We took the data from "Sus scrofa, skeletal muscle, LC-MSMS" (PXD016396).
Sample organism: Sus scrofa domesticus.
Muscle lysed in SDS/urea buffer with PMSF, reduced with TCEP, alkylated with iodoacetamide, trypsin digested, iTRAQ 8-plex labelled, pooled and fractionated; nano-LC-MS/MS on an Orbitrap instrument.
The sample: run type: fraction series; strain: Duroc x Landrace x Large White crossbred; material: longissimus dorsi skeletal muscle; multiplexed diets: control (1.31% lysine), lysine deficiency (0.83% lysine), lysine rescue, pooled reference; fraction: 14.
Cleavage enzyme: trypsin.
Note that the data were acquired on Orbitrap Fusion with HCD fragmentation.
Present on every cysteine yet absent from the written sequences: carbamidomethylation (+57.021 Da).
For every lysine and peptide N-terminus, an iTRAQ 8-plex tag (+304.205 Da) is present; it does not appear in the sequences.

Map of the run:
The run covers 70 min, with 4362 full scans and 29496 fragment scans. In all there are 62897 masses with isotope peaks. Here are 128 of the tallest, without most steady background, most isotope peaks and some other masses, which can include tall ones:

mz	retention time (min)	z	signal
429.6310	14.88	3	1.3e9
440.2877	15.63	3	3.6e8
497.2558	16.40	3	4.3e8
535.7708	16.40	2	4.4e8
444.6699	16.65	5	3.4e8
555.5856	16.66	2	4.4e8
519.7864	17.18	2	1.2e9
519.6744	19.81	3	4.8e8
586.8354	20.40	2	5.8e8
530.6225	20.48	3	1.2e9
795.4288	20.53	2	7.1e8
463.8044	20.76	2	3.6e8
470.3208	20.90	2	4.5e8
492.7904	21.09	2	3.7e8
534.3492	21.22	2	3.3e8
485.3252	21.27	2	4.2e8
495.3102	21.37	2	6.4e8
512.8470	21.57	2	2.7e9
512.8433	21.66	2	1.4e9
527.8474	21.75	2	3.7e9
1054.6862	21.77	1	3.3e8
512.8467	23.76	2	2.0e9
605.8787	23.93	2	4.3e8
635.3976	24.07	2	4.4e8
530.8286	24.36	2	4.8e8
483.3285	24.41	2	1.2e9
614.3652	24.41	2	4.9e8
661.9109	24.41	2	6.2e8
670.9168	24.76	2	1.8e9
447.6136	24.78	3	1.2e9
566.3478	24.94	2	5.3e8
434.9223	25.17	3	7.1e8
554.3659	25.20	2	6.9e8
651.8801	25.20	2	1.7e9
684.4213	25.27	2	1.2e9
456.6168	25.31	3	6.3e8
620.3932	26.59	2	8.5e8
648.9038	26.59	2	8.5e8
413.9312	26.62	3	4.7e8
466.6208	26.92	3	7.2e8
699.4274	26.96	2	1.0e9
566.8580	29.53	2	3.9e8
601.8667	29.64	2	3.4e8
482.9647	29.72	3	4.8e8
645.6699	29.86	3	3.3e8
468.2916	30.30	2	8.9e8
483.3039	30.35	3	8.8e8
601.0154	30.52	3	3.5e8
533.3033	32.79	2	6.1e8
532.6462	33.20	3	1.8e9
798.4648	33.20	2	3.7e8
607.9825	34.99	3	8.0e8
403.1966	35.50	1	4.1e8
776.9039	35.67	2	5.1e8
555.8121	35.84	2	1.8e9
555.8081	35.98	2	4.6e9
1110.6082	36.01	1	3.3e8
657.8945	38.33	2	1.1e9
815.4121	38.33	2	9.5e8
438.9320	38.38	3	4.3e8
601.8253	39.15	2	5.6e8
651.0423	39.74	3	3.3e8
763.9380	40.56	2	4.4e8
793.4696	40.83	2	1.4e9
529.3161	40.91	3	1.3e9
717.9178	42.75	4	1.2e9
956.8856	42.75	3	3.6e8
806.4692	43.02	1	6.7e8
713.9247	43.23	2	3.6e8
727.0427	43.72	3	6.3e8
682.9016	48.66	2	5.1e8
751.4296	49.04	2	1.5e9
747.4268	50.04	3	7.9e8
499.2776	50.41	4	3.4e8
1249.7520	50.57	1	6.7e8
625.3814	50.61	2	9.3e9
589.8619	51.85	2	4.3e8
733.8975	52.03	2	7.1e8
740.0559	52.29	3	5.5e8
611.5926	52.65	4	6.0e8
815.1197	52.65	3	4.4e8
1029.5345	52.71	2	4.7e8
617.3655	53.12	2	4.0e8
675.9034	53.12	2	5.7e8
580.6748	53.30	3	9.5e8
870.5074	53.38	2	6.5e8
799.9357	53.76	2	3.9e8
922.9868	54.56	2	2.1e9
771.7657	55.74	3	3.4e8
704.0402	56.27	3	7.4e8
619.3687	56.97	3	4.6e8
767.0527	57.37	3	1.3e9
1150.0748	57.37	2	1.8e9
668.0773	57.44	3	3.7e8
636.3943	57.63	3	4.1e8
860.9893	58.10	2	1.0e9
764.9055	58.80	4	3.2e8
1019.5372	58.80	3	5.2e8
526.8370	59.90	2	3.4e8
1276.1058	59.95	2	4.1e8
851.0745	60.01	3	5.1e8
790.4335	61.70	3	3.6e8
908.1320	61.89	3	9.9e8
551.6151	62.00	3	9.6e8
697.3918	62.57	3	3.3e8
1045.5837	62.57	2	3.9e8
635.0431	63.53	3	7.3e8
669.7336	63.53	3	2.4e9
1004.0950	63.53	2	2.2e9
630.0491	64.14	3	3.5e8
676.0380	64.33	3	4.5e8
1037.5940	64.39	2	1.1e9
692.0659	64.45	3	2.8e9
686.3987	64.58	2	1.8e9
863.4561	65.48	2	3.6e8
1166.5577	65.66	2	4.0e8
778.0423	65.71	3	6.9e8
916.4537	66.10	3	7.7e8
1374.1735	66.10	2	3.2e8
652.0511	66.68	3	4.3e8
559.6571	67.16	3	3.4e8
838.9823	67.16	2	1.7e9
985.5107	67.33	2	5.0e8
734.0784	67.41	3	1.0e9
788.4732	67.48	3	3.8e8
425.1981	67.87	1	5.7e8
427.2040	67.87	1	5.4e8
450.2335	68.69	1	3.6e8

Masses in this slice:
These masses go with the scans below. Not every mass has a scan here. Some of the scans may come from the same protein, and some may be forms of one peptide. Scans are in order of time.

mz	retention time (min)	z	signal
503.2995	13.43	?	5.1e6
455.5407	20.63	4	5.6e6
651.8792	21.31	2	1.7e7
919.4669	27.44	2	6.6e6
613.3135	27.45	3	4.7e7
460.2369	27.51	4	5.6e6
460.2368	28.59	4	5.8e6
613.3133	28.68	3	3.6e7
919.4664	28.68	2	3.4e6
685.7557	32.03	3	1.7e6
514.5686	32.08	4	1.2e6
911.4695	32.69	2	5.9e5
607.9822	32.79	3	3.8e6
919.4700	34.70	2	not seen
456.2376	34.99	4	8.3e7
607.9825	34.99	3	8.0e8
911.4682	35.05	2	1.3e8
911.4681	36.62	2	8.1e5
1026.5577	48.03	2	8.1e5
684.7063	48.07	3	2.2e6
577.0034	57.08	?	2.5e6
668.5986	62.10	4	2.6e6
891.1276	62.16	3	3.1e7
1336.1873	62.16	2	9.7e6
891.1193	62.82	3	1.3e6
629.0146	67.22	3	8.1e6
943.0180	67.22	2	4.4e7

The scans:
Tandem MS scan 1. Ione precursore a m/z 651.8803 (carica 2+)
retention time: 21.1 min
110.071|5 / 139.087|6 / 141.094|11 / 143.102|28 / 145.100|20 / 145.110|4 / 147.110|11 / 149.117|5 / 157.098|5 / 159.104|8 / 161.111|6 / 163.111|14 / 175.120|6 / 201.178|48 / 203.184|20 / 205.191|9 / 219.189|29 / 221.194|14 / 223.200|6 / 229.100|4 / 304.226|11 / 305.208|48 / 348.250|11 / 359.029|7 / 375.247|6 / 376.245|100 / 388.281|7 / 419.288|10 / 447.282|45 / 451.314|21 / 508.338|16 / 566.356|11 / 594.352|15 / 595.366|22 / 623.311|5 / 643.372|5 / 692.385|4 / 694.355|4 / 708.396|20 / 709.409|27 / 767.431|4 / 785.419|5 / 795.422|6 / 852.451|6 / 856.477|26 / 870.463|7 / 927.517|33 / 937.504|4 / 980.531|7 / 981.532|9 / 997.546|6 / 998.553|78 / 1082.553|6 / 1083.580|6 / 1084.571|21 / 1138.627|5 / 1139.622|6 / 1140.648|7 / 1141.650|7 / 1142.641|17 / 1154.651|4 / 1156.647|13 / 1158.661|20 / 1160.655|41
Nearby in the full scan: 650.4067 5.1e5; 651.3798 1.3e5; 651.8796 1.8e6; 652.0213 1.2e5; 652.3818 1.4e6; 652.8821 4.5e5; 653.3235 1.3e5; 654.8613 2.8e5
Proposed peptide: AAFNSGK
ID confidence: very high, 99%
From: Glyceraldehyde-3-phosphate dehydrogenase (GAPDH, P00355)
Interpreted peaks:
- 451.314: y1
- 508.338: y2
- 595.366: y3
- 709.409: y4
- 856.477: y5
- 927.517: y6
- 376.245: b1
- 447.282: b2
- 594.352: b3
- 708.396: b4
- 795.422: b5
- 852.451: b6
- 692.385: y4-NH3
- 348.250: a1
- 419.288: a2
- 566.356: a3
- 767.431: a5
- 643.372: precursor-NH3++
- 305.208: whole tag

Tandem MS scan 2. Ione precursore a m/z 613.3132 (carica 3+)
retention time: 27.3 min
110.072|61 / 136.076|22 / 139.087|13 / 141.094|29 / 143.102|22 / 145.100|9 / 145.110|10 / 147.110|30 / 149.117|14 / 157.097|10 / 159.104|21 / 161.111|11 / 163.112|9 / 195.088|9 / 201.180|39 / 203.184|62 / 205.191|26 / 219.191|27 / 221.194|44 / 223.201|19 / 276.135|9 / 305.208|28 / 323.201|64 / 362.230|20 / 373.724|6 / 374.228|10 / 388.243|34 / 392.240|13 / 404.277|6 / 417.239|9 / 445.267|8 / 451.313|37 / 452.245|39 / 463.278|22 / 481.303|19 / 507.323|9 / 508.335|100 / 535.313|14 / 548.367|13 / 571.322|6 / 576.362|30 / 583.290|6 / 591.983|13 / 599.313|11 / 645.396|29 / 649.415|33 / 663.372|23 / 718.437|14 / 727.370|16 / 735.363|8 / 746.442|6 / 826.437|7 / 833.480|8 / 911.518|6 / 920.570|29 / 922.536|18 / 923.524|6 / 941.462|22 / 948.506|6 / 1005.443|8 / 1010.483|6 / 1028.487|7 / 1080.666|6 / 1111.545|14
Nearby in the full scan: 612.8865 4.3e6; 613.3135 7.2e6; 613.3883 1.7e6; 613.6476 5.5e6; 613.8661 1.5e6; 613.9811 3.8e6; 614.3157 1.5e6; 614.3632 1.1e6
Proposed peptide: M(+15.99)FQYDSTHGK
ID confidence: very high, 99%
From: Glyceraldehyde-3-phosphate dehydrogenase (GAPDH, P00355)
Interpreted peaks:
- 451.313: y1
- 508.335: y2
- 645.396: y3
- 323.201: y3++
- 746.442: y4
- 373.724: y4++
- 833.480: y5
- 417.239: y5++
- 948.506: y6
- 452.245: b1
- 599.313: b2
- 727.370: b3
- 535.313: b2-CH4SO
- 663.372: b3-CH4SO
- 826.437: b4-CH4SO
- 941.462: b5-CH4SO
- 1028.487: b6-CH4SO
- 571.322: a2
- 591.983: precursor-CH4SO+++
- 110.072: immonium H
- 136.076: immonium Y
- 305.208: whole tag

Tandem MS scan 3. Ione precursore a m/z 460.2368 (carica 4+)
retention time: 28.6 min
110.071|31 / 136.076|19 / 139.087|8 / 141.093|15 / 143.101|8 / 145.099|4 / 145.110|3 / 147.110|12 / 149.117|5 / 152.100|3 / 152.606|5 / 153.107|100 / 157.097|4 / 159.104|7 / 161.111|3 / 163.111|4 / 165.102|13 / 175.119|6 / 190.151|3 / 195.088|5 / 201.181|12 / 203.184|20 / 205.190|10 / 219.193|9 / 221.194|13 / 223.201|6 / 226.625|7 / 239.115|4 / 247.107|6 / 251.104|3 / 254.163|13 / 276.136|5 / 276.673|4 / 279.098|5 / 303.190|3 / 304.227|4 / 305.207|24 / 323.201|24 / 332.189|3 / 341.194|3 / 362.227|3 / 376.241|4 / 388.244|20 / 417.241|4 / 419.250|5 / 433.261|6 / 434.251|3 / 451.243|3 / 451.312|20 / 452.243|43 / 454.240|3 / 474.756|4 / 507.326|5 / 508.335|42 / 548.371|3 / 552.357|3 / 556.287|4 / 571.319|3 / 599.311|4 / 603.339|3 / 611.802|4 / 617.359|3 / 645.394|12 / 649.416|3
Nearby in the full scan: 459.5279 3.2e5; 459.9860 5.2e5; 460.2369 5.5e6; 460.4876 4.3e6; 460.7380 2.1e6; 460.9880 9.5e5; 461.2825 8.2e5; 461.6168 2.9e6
The same neutral mass as scan 2, in a different charge state. Recurring here: that scan's b1, b2, y1, y2, y3, y3++ and y5++.
Proposed peptide: M(+15.99)FQYDSTHGK
ID confidence: very high, 99%
From: Glyceraldehyde-3-phosphate dehydrogenase (GAPDH, P00355)
Interpreted peaks:
- 451.312: y1
- 508.335: y2
- 645.394: y3
- 323.201: y3++
- 417.241: y5++
- 474.756: y6++
- 556.287: y7++
- 452.243: b1
- 599.311: b2
- 611.802: y8-NH3++
- 571.319: a2
- 110.071: immonium H
- 136.076: immonium Y

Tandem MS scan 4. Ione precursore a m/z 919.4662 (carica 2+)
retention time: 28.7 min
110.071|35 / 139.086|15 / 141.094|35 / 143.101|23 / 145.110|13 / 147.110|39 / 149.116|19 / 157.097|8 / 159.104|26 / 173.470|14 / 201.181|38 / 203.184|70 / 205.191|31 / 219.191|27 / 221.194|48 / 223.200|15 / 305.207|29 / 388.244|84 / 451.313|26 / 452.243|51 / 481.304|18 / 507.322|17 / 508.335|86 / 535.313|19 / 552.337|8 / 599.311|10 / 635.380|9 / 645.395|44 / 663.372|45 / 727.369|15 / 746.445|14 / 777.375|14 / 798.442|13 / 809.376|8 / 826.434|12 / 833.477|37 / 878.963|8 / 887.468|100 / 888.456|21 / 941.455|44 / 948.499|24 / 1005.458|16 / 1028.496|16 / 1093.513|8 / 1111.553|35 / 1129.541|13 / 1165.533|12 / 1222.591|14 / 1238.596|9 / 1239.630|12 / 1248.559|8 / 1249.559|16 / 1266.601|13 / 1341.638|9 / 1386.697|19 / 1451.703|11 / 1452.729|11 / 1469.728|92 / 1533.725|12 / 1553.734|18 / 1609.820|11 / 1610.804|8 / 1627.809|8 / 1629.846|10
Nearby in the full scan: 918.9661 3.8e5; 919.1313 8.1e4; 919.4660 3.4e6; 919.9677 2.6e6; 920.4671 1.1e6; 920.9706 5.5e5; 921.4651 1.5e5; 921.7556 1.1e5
The same neutral mass as scan 2, at another charge. Recurring here: that scan's b2, b3, y1, y2, y3, y4, y5 and y6.
Proposed peptide: M(+15.99)FQYDSTHGK
ID confidence: very high, 99%
From: Glyceraldehyde-3-phosphate dehydrogenase (GAPDH, P00355)
Interpreted peaks:
- 451.313: y1
- 508.335: y2
- 645.395: y3
- 746.445: y4
- 833.477: y5
- 948.499: y6
- 1111.553: y7
- 1239.630: y8
- 1386.697: y9
- 452.243: b1
- 599.311: b2
- 727.369: b3
- 1005.458: b5
- 1222.591: y8-NH3
- 535.313: b2-CH4SO
- 663.372: b3-CH4SO
- 826.434: b4-CH4SO
- 941.455: b5-CH4SO
- 1028.496: b6-CH4SO
- 1129.541: b7-CH4SO
- 1266.601: b8-CH4SO
- 887.468: precursor-CH4SO++
- 110.071: immonium H

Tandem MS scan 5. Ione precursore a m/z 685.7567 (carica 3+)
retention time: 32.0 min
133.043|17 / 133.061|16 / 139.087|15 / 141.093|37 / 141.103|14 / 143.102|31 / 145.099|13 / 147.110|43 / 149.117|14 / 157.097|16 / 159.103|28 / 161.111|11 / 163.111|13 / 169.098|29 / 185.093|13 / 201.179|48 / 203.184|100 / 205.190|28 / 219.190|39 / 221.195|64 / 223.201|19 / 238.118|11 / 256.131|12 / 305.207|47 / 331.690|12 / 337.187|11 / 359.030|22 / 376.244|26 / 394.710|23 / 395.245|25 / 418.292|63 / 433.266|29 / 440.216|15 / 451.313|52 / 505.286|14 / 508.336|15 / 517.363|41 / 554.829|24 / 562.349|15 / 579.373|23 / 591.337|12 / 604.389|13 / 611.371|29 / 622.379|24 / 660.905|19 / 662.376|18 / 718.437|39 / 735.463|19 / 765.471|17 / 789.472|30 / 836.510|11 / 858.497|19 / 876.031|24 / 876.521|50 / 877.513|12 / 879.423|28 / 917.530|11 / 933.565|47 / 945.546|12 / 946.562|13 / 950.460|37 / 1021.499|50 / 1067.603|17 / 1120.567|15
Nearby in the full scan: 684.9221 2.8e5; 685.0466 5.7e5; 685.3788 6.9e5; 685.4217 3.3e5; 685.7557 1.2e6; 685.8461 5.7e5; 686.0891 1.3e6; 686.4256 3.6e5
Proposed peptide: AENGKLVINGK
ID confidence: very high, 99%
From: Glyceraldehyde-3-phosphate dehydrogenase (GAPDH, P00355)
Interpreted peaks:
- 451.313: y1
- 508.336: y2
- 622.379: y3
- 735.463: y4
- 376.244: b1
- 505.286: b2
- 554.829: b5++
- 611.371: b6++
- 660.905: b7++
- 718.437: y4-NH3
- 591.337: a3
Further peaks fit a co-eluting peptide: QTGACGAAVPASVQK (3+, m/z 685.05): y2 579.373, b4 662.376, y4 765.471, y5 836.510, b6 879.423, y6 933.565, b7 950.460, b8 1021.499, b9 1120.567

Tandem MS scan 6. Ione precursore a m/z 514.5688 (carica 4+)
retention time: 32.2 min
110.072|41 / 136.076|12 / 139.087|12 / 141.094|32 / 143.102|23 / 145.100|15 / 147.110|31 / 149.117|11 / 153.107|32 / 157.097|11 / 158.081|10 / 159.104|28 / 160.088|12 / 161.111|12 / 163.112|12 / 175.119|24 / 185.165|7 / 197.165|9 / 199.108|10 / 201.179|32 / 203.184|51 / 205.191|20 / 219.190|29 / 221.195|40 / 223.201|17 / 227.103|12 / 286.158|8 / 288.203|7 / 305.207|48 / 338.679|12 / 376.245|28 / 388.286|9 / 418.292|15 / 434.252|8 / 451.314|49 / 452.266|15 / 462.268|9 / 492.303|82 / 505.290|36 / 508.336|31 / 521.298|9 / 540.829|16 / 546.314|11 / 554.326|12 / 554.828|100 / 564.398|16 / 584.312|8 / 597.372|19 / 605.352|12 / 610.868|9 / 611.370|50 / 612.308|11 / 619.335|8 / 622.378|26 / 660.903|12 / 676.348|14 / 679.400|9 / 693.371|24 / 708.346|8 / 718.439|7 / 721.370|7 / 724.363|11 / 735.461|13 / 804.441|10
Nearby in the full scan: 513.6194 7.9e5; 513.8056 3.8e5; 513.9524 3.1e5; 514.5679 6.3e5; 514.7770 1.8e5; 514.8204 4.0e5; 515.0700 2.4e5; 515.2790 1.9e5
The same neutral mass as scan 5, at another charge and at about the same time. The peaks in common include that scan's b2, b5++, b6++, b7++, y1, y2, y3 and y4.
Proposed peptide: AENGKLVINGK
ID confidence: very high, 99%
From: Glyceraldehyde-3-phosphate dehydrogenase (GAPDH, P00355)
Interpreted peaks:
- 451.314: y1
- 508.336: y2
- 622.378: y3
- 735.461: y4
- 376.245: b1
- 505.290: b2
- 619.335: b3
- 676.348: b4
- 554.828: b5++
- 611.370: b6++
- 660.903: b7++
- 605.352: y3-NH3
- 718.439: y4-NH3
- 546.314: b5-NH3++

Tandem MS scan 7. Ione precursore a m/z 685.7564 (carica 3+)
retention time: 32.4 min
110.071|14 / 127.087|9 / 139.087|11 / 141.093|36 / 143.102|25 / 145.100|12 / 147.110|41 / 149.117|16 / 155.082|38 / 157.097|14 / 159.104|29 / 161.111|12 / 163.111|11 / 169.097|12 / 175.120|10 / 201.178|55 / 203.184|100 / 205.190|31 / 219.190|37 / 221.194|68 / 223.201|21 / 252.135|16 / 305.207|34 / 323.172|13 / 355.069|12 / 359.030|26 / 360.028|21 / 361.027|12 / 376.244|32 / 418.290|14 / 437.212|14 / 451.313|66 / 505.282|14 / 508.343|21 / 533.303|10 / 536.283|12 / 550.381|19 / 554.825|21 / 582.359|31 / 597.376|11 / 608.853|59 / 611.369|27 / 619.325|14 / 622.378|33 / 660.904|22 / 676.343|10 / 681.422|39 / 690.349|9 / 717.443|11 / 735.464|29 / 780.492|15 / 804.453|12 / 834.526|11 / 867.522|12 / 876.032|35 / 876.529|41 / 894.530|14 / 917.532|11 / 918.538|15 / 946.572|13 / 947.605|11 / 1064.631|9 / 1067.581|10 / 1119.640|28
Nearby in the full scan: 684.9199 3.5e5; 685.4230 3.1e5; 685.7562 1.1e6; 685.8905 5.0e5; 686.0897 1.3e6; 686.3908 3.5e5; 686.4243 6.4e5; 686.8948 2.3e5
The same precursor as scan 5 and at about the same time. Recurring here: that scan's b2, b5++, b6++, b7++, y1, y2, y3 and y4.
Proposed peptide: AENGKLVINGK
ID confidence: very high, 99%
From: Glyceraldehyde-3-phosphate dehydrogenase (GAPDH, P00355)
Interpreted peaks:
- 451.313: y1
- 508.343: y2
- 622.378: y3
- 735.464: y4
- 834.526: y5
- 947.605: y6
- 376.244: b1
- 505.282: b2
- 619.325: b3
- 676.343: b4
- 554.825: b5++
- 611.369: b6++
- 660.904: b7++
- 717.443: b8++
- 305.207: whole tag

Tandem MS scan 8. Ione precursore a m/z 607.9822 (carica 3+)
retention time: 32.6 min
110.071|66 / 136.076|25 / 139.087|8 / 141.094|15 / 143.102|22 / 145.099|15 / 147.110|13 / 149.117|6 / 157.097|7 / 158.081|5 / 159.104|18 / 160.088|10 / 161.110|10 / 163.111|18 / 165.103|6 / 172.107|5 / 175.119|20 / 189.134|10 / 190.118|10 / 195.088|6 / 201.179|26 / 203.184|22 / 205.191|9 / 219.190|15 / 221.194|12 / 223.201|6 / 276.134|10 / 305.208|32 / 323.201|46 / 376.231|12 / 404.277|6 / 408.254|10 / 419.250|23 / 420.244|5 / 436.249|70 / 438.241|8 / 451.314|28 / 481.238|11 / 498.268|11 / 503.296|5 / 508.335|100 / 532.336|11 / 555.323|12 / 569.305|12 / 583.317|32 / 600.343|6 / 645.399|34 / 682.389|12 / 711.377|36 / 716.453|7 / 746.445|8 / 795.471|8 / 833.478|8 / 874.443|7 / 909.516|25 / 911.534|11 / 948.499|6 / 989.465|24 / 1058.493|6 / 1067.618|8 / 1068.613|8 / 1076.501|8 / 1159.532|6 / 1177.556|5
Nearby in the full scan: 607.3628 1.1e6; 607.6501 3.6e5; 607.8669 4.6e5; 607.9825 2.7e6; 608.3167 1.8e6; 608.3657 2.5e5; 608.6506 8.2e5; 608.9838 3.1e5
Compared with scan 2, the neutral mass is about 15.99 Da lighter. Recurring here: scan 2's y1, y2, y3, y3++, y4, y5 and y6. Moved by the same mass: that scan's b1 to 436.249, b2 to 583.317, b3 to 711.377.
Proposed peptide: MFQYDSTHGK
ID confidence: very high, 99%
From: Glyceraldehyde-3-phosphate dehydrogenase (GAPDH, P00355)
Interpreted peaks:
- 451.314: y1
- 508.335: y2
- 645.399: y3
- 323.201: y3++
- 746.445: y4
- 833.478: y5
- 948.499: y6
- 436.249: b1
- 583.317: b2
- 711.377: b3
- 874.443: b4
- 989.465: b5
- 1076.501: b6
- 1177.556: b7
- 1058.493: b6-H2O
- 1159.532: b7-H2O
- 408.254: a1
- 555.323: a2
- 195.088: int HG
- 276.134: int FQ
- 110.071: immonium H
- 136.076: immonium Y

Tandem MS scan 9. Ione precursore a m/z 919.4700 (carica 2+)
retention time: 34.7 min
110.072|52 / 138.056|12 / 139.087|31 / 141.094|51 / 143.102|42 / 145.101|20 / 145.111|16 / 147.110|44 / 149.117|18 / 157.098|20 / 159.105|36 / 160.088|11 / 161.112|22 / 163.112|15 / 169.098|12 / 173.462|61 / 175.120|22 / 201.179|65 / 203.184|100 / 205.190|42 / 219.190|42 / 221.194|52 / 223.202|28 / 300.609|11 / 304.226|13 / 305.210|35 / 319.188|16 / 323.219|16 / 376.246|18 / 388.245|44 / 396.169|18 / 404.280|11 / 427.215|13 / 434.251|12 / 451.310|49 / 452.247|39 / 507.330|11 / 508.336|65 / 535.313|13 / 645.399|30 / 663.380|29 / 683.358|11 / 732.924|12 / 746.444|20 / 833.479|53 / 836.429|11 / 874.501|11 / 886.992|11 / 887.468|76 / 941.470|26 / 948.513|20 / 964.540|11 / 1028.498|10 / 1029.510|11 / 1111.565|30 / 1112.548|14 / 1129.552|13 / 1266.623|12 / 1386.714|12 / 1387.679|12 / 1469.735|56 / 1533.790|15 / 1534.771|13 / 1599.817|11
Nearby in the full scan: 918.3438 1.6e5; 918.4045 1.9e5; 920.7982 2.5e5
The same neutral mass as scan 3, at another charge, but 6 min later. Shared peaks include scan 3's b1, y1, y2 and y3.
Proposed peptide: M(+15.99)FQYDSTHGK
ID confidence: very high, 99%
From: Glyceraldehyde-3-phosphate dehydrogenase (GAPDH, P00355)
Interpreted peaks:
- 451.310: y1
- 508.336: y2
- 645.399: y3
- 746.444: y4
- 833.479: y5
- 948.513: y6
- 1111.565: y7
- 1386.714: y9
- 452.247: b1
- 663.380: b3-CH4SO
- 941.470: b5-CH4SO
- 1028.498: b6-CH4SO
- 1129.552: b7-CH4SO
- 887.468: precursor-CH4SO++
- 110.072: immonium H
- 305.210: whole tag

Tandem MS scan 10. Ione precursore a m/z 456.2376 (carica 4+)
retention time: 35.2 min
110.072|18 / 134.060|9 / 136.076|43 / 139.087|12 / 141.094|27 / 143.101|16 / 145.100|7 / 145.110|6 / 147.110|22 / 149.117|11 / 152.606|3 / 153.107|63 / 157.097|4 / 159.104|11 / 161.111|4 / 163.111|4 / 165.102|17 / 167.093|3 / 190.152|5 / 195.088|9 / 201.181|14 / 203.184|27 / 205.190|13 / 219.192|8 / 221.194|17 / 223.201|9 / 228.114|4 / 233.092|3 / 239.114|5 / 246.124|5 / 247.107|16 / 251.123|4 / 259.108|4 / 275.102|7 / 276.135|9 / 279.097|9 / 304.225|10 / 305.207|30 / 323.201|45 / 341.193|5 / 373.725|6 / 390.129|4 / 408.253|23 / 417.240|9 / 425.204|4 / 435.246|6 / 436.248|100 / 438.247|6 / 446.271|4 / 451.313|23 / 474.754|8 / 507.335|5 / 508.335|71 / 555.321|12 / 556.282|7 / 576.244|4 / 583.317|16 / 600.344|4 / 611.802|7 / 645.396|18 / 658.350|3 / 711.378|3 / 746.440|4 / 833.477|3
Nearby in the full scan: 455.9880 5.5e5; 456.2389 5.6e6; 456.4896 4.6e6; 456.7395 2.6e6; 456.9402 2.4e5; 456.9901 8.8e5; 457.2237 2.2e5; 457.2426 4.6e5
The same neutral mass as scan 8, in a different charge state, but 3 min later. Shared peaks include scan 8's b2, b3, y1, y2, y3, y3++, y4 and y5.
Proposed peptide: MFQYDSTHGK
ID confidence: very high, 99%
From: Glyceraldehyde-3-phosphate dehydrogenase (GAPDH, P00355)
Interpreted peaks:
- 451.313: y1
- 508.335: y2
- 645.396: y3
- 323.201: y3++
- 746.440: y4
- 373.725: y4++
- 833.477: y5
- 417.240: y5++
- 474.754: y6++
- 556.282: y7++
- 436.248: b1
- 583.317: b2
- 711.378: b3
- 611.802: y8-NH3++
- 408.253: a1
- 555.321: a2
- 167.093: int HG-CO
- 195.088: int HG
- 239.114: int TH
- 279.097: int YD
- 110.072: immonium H
- 136.076: immonium Y

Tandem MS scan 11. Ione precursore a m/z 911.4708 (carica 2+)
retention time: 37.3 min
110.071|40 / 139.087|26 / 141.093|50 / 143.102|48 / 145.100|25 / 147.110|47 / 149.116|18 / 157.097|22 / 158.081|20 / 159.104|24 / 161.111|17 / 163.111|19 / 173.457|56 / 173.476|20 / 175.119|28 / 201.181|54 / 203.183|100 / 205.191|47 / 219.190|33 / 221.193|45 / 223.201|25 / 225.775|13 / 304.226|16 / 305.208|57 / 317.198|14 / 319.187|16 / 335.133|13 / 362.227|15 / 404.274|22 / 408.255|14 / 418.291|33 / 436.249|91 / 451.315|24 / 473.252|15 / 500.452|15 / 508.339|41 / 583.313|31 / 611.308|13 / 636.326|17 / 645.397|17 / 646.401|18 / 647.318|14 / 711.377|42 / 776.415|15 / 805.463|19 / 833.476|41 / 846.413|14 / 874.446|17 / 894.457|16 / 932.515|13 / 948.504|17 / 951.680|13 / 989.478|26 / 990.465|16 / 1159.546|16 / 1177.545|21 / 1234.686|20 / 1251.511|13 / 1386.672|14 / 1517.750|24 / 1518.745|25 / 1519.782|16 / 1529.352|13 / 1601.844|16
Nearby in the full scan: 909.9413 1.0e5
The same neutral mass as scan 8, in a different charge state, but 5 min later. Shared peaks include scan 8's b4, b5, b7, y1, y2, y3, y5 and y6.
Proposed peptide: MFQYDSTHGK
ID confidence: very high, 99%
From: Glyceraldehyde-3-phosphate dehydrogenase (GAPDH, P00355)
Interpreted peaks:
- 451.315: y1
- 508.339: y2
- 645.397: y3
- 833.476: y5
- 948.504: y6
- 1386.672: y9
- 436.249: b1
- 583.313: b2
- 711.377: b3
- 874.446: b4
- 989.478: b5
- 1177.545: b7
- 611.308: y8-H2O++
- 1159.546: b7-H2O
- 408.255: a1
- 110.071: immonium H

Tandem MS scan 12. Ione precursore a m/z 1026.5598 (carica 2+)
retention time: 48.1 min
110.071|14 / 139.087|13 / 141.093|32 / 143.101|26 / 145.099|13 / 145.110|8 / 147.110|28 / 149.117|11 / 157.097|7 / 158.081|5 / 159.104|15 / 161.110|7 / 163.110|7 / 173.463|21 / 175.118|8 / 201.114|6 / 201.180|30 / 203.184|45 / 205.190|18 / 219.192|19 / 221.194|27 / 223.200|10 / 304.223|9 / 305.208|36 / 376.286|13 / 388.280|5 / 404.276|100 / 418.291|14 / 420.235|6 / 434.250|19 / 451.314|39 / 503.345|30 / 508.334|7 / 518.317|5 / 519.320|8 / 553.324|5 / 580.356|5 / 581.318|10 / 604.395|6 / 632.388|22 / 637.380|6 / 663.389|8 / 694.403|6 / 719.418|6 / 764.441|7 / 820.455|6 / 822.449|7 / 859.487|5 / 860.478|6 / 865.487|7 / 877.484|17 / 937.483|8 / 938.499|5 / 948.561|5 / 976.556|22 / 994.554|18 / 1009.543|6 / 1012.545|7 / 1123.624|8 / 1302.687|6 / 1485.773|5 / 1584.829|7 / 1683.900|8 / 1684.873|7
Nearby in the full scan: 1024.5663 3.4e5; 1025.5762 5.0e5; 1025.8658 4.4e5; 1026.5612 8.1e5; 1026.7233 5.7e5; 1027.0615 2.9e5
Proposed peptide: VVESTGVFTTM(+15.99)EK
ID confidence: very high, 99%
From: Glyceraldehyde-3-phosphate dehydrogenase (GAPDH, P00355)
Interpreted peaks:
- 451.314: y1
- 580.356: y2
- 404.276: b1
- 503.345: b2
- 632.388: b3
- 719.418: b4
- 820.455: b5
- 877.484: b6
- 976.556: b7
- 1123.624: b8
- 663.389: y3-CH4SO
- 764.441: y4-CH4SO
- 865.487: y5-CH4SO
- 1584.829: y12-CH4SO
- 859.487: b6-H2O
- 376.286: a1
- 604.395: a3
- 948.561: a7
- 994.554: precursor-CH4SO++
- 305.208: whole tag

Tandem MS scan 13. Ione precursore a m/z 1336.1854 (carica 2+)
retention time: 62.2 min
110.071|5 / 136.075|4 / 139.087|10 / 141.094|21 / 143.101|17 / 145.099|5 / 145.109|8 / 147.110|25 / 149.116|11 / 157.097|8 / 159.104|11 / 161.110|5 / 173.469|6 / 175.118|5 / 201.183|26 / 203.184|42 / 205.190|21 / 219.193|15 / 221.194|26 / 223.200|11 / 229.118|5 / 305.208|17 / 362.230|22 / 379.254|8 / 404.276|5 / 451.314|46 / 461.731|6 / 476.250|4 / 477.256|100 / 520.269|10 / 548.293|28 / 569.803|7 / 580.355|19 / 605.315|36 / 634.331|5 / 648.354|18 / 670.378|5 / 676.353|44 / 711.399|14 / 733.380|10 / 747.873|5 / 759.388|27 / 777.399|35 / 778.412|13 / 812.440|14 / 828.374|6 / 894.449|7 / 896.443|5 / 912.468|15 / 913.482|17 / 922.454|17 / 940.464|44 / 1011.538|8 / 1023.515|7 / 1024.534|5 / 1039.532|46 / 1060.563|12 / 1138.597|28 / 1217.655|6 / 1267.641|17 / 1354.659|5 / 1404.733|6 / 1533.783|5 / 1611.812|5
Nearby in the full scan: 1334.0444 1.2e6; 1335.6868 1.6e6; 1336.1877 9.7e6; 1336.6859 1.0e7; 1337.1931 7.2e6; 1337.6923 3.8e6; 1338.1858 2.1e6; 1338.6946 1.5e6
Proposed peptide: GDAGATYVVESTGVFTTMEK
ID confidence: very high, 99%
From: Glyceraldehyde-3-phosphate dehydrogenase (GAPDH, P00355)
Interpreted peaks:
- 451.314: y1
- 580.355: y2
- 711.399: y3
- 812.440: y4
- 913.482: y5
- 1060.563: y6
- 1404.733: y10
- 1533.783: y11
- 362.230: b1
- 477.256: b2
- 548.293: b3
- 605.315: b4
- 676.353: b5
- 777.399: b6
- 940.464: b7
- 1039.532: b8
- 1138.597: b9
- 1267.641: b10
- 1354.659: b11
- 1611.812: b14
- 759.388: b6-H2O
- 922.454: b7-H2O
- 648.354: a5
- 912.468: a7
- 1011.538: a8
- 157.097: int GV
- 229.118: int VE
- 136.075: immonium Y

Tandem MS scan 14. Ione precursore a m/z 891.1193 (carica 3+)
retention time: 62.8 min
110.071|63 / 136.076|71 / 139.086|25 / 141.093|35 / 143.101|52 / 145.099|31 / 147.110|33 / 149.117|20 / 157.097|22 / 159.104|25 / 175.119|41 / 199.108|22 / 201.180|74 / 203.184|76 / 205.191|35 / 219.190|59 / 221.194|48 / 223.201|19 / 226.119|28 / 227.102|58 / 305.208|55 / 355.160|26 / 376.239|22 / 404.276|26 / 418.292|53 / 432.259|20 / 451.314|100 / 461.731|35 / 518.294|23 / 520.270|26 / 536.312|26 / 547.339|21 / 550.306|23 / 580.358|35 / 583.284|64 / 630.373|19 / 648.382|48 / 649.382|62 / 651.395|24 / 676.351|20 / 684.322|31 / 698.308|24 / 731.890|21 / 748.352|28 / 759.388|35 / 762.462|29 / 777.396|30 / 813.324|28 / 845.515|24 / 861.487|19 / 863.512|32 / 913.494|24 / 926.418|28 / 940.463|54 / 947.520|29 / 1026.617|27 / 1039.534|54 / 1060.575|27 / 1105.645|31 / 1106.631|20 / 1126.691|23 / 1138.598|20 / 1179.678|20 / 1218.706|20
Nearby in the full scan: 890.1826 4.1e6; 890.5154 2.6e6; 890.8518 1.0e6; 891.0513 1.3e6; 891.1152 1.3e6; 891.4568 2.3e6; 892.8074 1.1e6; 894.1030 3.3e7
The same neutral mass as scan 13, at another charge. Shared peaks include scan 13's b6, b7, b8, b9, y1, y2, y5 and y6.
Proposed peptide: GDAGATYVVESTGVFTTMEK
ID confidence: high, 90%
From: Glyceraldehyde-3-phosphate dehydrogenase (GAPDH, P00355)
Interpreted peaks:
- 451.314: y1
- 580.358: y2
- 913.494: y5
- 1060.575: y6
- 676.351: b5
- 777.396: b6
- 940.463: b7
- 1039.534: b8
- 1138.598: b9
- 759.388: b6-H2O
- 136.076: immonium Y

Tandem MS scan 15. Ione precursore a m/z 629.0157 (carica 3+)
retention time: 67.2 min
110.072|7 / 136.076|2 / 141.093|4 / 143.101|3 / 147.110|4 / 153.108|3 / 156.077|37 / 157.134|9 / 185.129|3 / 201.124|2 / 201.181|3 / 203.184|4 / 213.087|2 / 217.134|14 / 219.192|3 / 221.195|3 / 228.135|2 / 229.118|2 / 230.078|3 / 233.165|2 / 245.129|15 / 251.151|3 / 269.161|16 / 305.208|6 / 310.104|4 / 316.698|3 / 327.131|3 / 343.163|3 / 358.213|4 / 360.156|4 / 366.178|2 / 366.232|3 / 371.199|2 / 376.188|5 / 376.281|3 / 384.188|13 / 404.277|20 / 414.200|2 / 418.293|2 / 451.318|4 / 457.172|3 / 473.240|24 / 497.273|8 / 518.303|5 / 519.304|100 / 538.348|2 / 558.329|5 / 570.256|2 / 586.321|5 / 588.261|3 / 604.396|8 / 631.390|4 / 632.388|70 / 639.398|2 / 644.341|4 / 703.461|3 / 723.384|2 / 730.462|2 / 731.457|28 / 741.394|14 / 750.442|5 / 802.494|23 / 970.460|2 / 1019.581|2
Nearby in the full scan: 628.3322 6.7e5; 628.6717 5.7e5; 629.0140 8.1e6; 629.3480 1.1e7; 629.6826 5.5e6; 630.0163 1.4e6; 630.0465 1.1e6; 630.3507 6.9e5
Proposed peptide: VDIVAINDPFIDLH
ID confidence: very high, 99%
From: Glyceraldehyde-3-phosphate dehydrogenase (GAPDH, P00355)
Interpreted peaks:
- 156.077: y1
- 269.161: y2
- 384.188: y3
- 497.273: y4
- 644.341: y5
- 741.394: y6
- 371.199: y6++
- 970.460: y8
- 404.277: b1
- 519.304: b2
- 632.388: b3
- 731.457: b4
- 802.494: b5
- 251.151: y2-H2O
- 366.178: y3-H2O
- 723.384: y6-H2O
- 376.281: a1
- 604.396: a3
- 703.461: a4
- 157.134: int AI-CO
- 185.129: int AI
- 201.124: int DI-CO
- 213.087: int DP
- 217.134: int PF-CO
- 228.135: int IN
- 229.118: int DI
- 230.078: int ND
- 245.129: int PF
- 327.131: int NDP
- 343.163: int IND
- 358.213: int PFI
- 360.156: int DPF
- 376.188: int FID
- 414.200: int AIND
- 473.240: int DPFI
- 586.321: int PFIDL
- 110.072: immonium H

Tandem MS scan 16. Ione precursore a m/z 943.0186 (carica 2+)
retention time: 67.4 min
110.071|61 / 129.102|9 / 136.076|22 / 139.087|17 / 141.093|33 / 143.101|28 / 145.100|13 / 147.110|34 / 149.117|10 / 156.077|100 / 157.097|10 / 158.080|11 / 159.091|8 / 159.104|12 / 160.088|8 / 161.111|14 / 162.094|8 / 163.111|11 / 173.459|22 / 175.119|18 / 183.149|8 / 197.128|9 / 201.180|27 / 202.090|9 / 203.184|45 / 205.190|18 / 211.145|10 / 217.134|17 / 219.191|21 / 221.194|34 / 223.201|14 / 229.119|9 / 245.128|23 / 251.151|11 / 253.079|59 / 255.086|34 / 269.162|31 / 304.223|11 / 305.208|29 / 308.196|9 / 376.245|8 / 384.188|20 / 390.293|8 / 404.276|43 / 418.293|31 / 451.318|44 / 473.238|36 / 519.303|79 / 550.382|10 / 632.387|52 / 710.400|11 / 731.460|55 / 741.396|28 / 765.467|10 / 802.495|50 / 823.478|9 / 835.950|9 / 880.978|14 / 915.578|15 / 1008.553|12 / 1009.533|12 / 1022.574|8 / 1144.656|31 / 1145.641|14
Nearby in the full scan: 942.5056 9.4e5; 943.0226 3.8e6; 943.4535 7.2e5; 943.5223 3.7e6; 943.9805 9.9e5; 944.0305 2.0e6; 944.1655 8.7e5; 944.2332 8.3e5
The same neutral mass as scan 15, in a different charge state and at about the same time. Shared peaks include that scan's b2, b3, b4, b5, y1, y2, y3 and y6.
Proposed peptide: VDIVAINDPFIDLH
ID confidence: very high, 99%
From: Glyceraldehyde-3-phosphate dehydrogenase (GAPDH, P00355)
Interpreted peaks:
- 156.077: y1
- 269.162: y2
- 384.188: y3
- 741.396: y6
- 404.276: b1
- 519.303: b2
- 632.387: b3
- 731.460: b4
- 802.495: b5
- 915.578: b6
- 1144.656: b8
- 251.151: y2-H2O
- 473.238: int DPFI
- 110.071: immonium H

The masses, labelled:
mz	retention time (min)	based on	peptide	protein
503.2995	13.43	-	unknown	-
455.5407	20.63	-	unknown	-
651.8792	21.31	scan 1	AAFNSGK	GAPDH
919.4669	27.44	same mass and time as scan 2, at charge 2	M(+15.99)FQYDSTHGK	GAPDH
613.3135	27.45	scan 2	M(+15.99)FQYDSTHGK	GAPDH
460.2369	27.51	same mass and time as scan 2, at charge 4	M(+15.99)FQYDSTHGK	GAPDH
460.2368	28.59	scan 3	M(+15.99)FQYDSTHGK	GAPDH
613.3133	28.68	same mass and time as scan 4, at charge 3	M(+15.99)FQYDSTHGK	GAPDH
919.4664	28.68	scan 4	M(+15.99)FQYDSTHGK	GAPDH
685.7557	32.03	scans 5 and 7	AENGKLVINGK	GAPDH
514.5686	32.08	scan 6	AENGKLVINGK	GAPDH
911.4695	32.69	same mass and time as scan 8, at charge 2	MFQYDSTHGK	GAPDH
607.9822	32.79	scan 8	MFQYDSTHGK	GAPDH
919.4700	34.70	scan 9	M(+15.99)FQYDSTHGK	GAPDH
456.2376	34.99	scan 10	MFQYDSTHGK	GAPDH
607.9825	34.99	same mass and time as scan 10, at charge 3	MFQYDSTHGK	GAPDH
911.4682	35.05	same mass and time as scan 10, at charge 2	MFQYDSTHGK	GAPDH
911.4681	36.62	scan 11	MFQYDSTHGK	GAPDH
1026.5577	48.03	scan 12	VVESTGVFTTM(+15.99)EK	GAPDH
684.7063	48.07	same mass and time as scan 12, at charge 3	VVESTGVFTTM(+15.99)EK	GAPDH
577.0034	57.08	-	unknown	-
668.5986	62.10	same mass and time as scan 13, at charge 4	GDAGATYVVESTGVFTTMEK	GAPDH
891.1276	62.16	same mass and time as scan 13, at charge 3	GDAGATYVVESTGVFTTMEK	GAPDH
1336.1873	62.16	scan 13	GDAGATYVVESTGVFTTMEK	GAPDH
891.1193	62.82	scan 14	GDAGATYVVESTGVFTTMEK	GAPDH
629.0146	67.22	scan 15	VDIVAINDPFIDLH	GAPDH
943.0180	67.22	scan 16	VDIVAINDPFIDLH	GAPDH

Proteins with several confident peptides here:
- Scans 1, 2, 3, 4, 5, 6, 7, 8, 9, 10, 11, 12, 13, 14, 15 and 16: 6 peptides of Glyceraldehyde-3-phosphate dehydrogenase (GAPDH, P00355). These scans cover residues 19-39, 44-53, 60-70 and 86-105 of its 333 residues.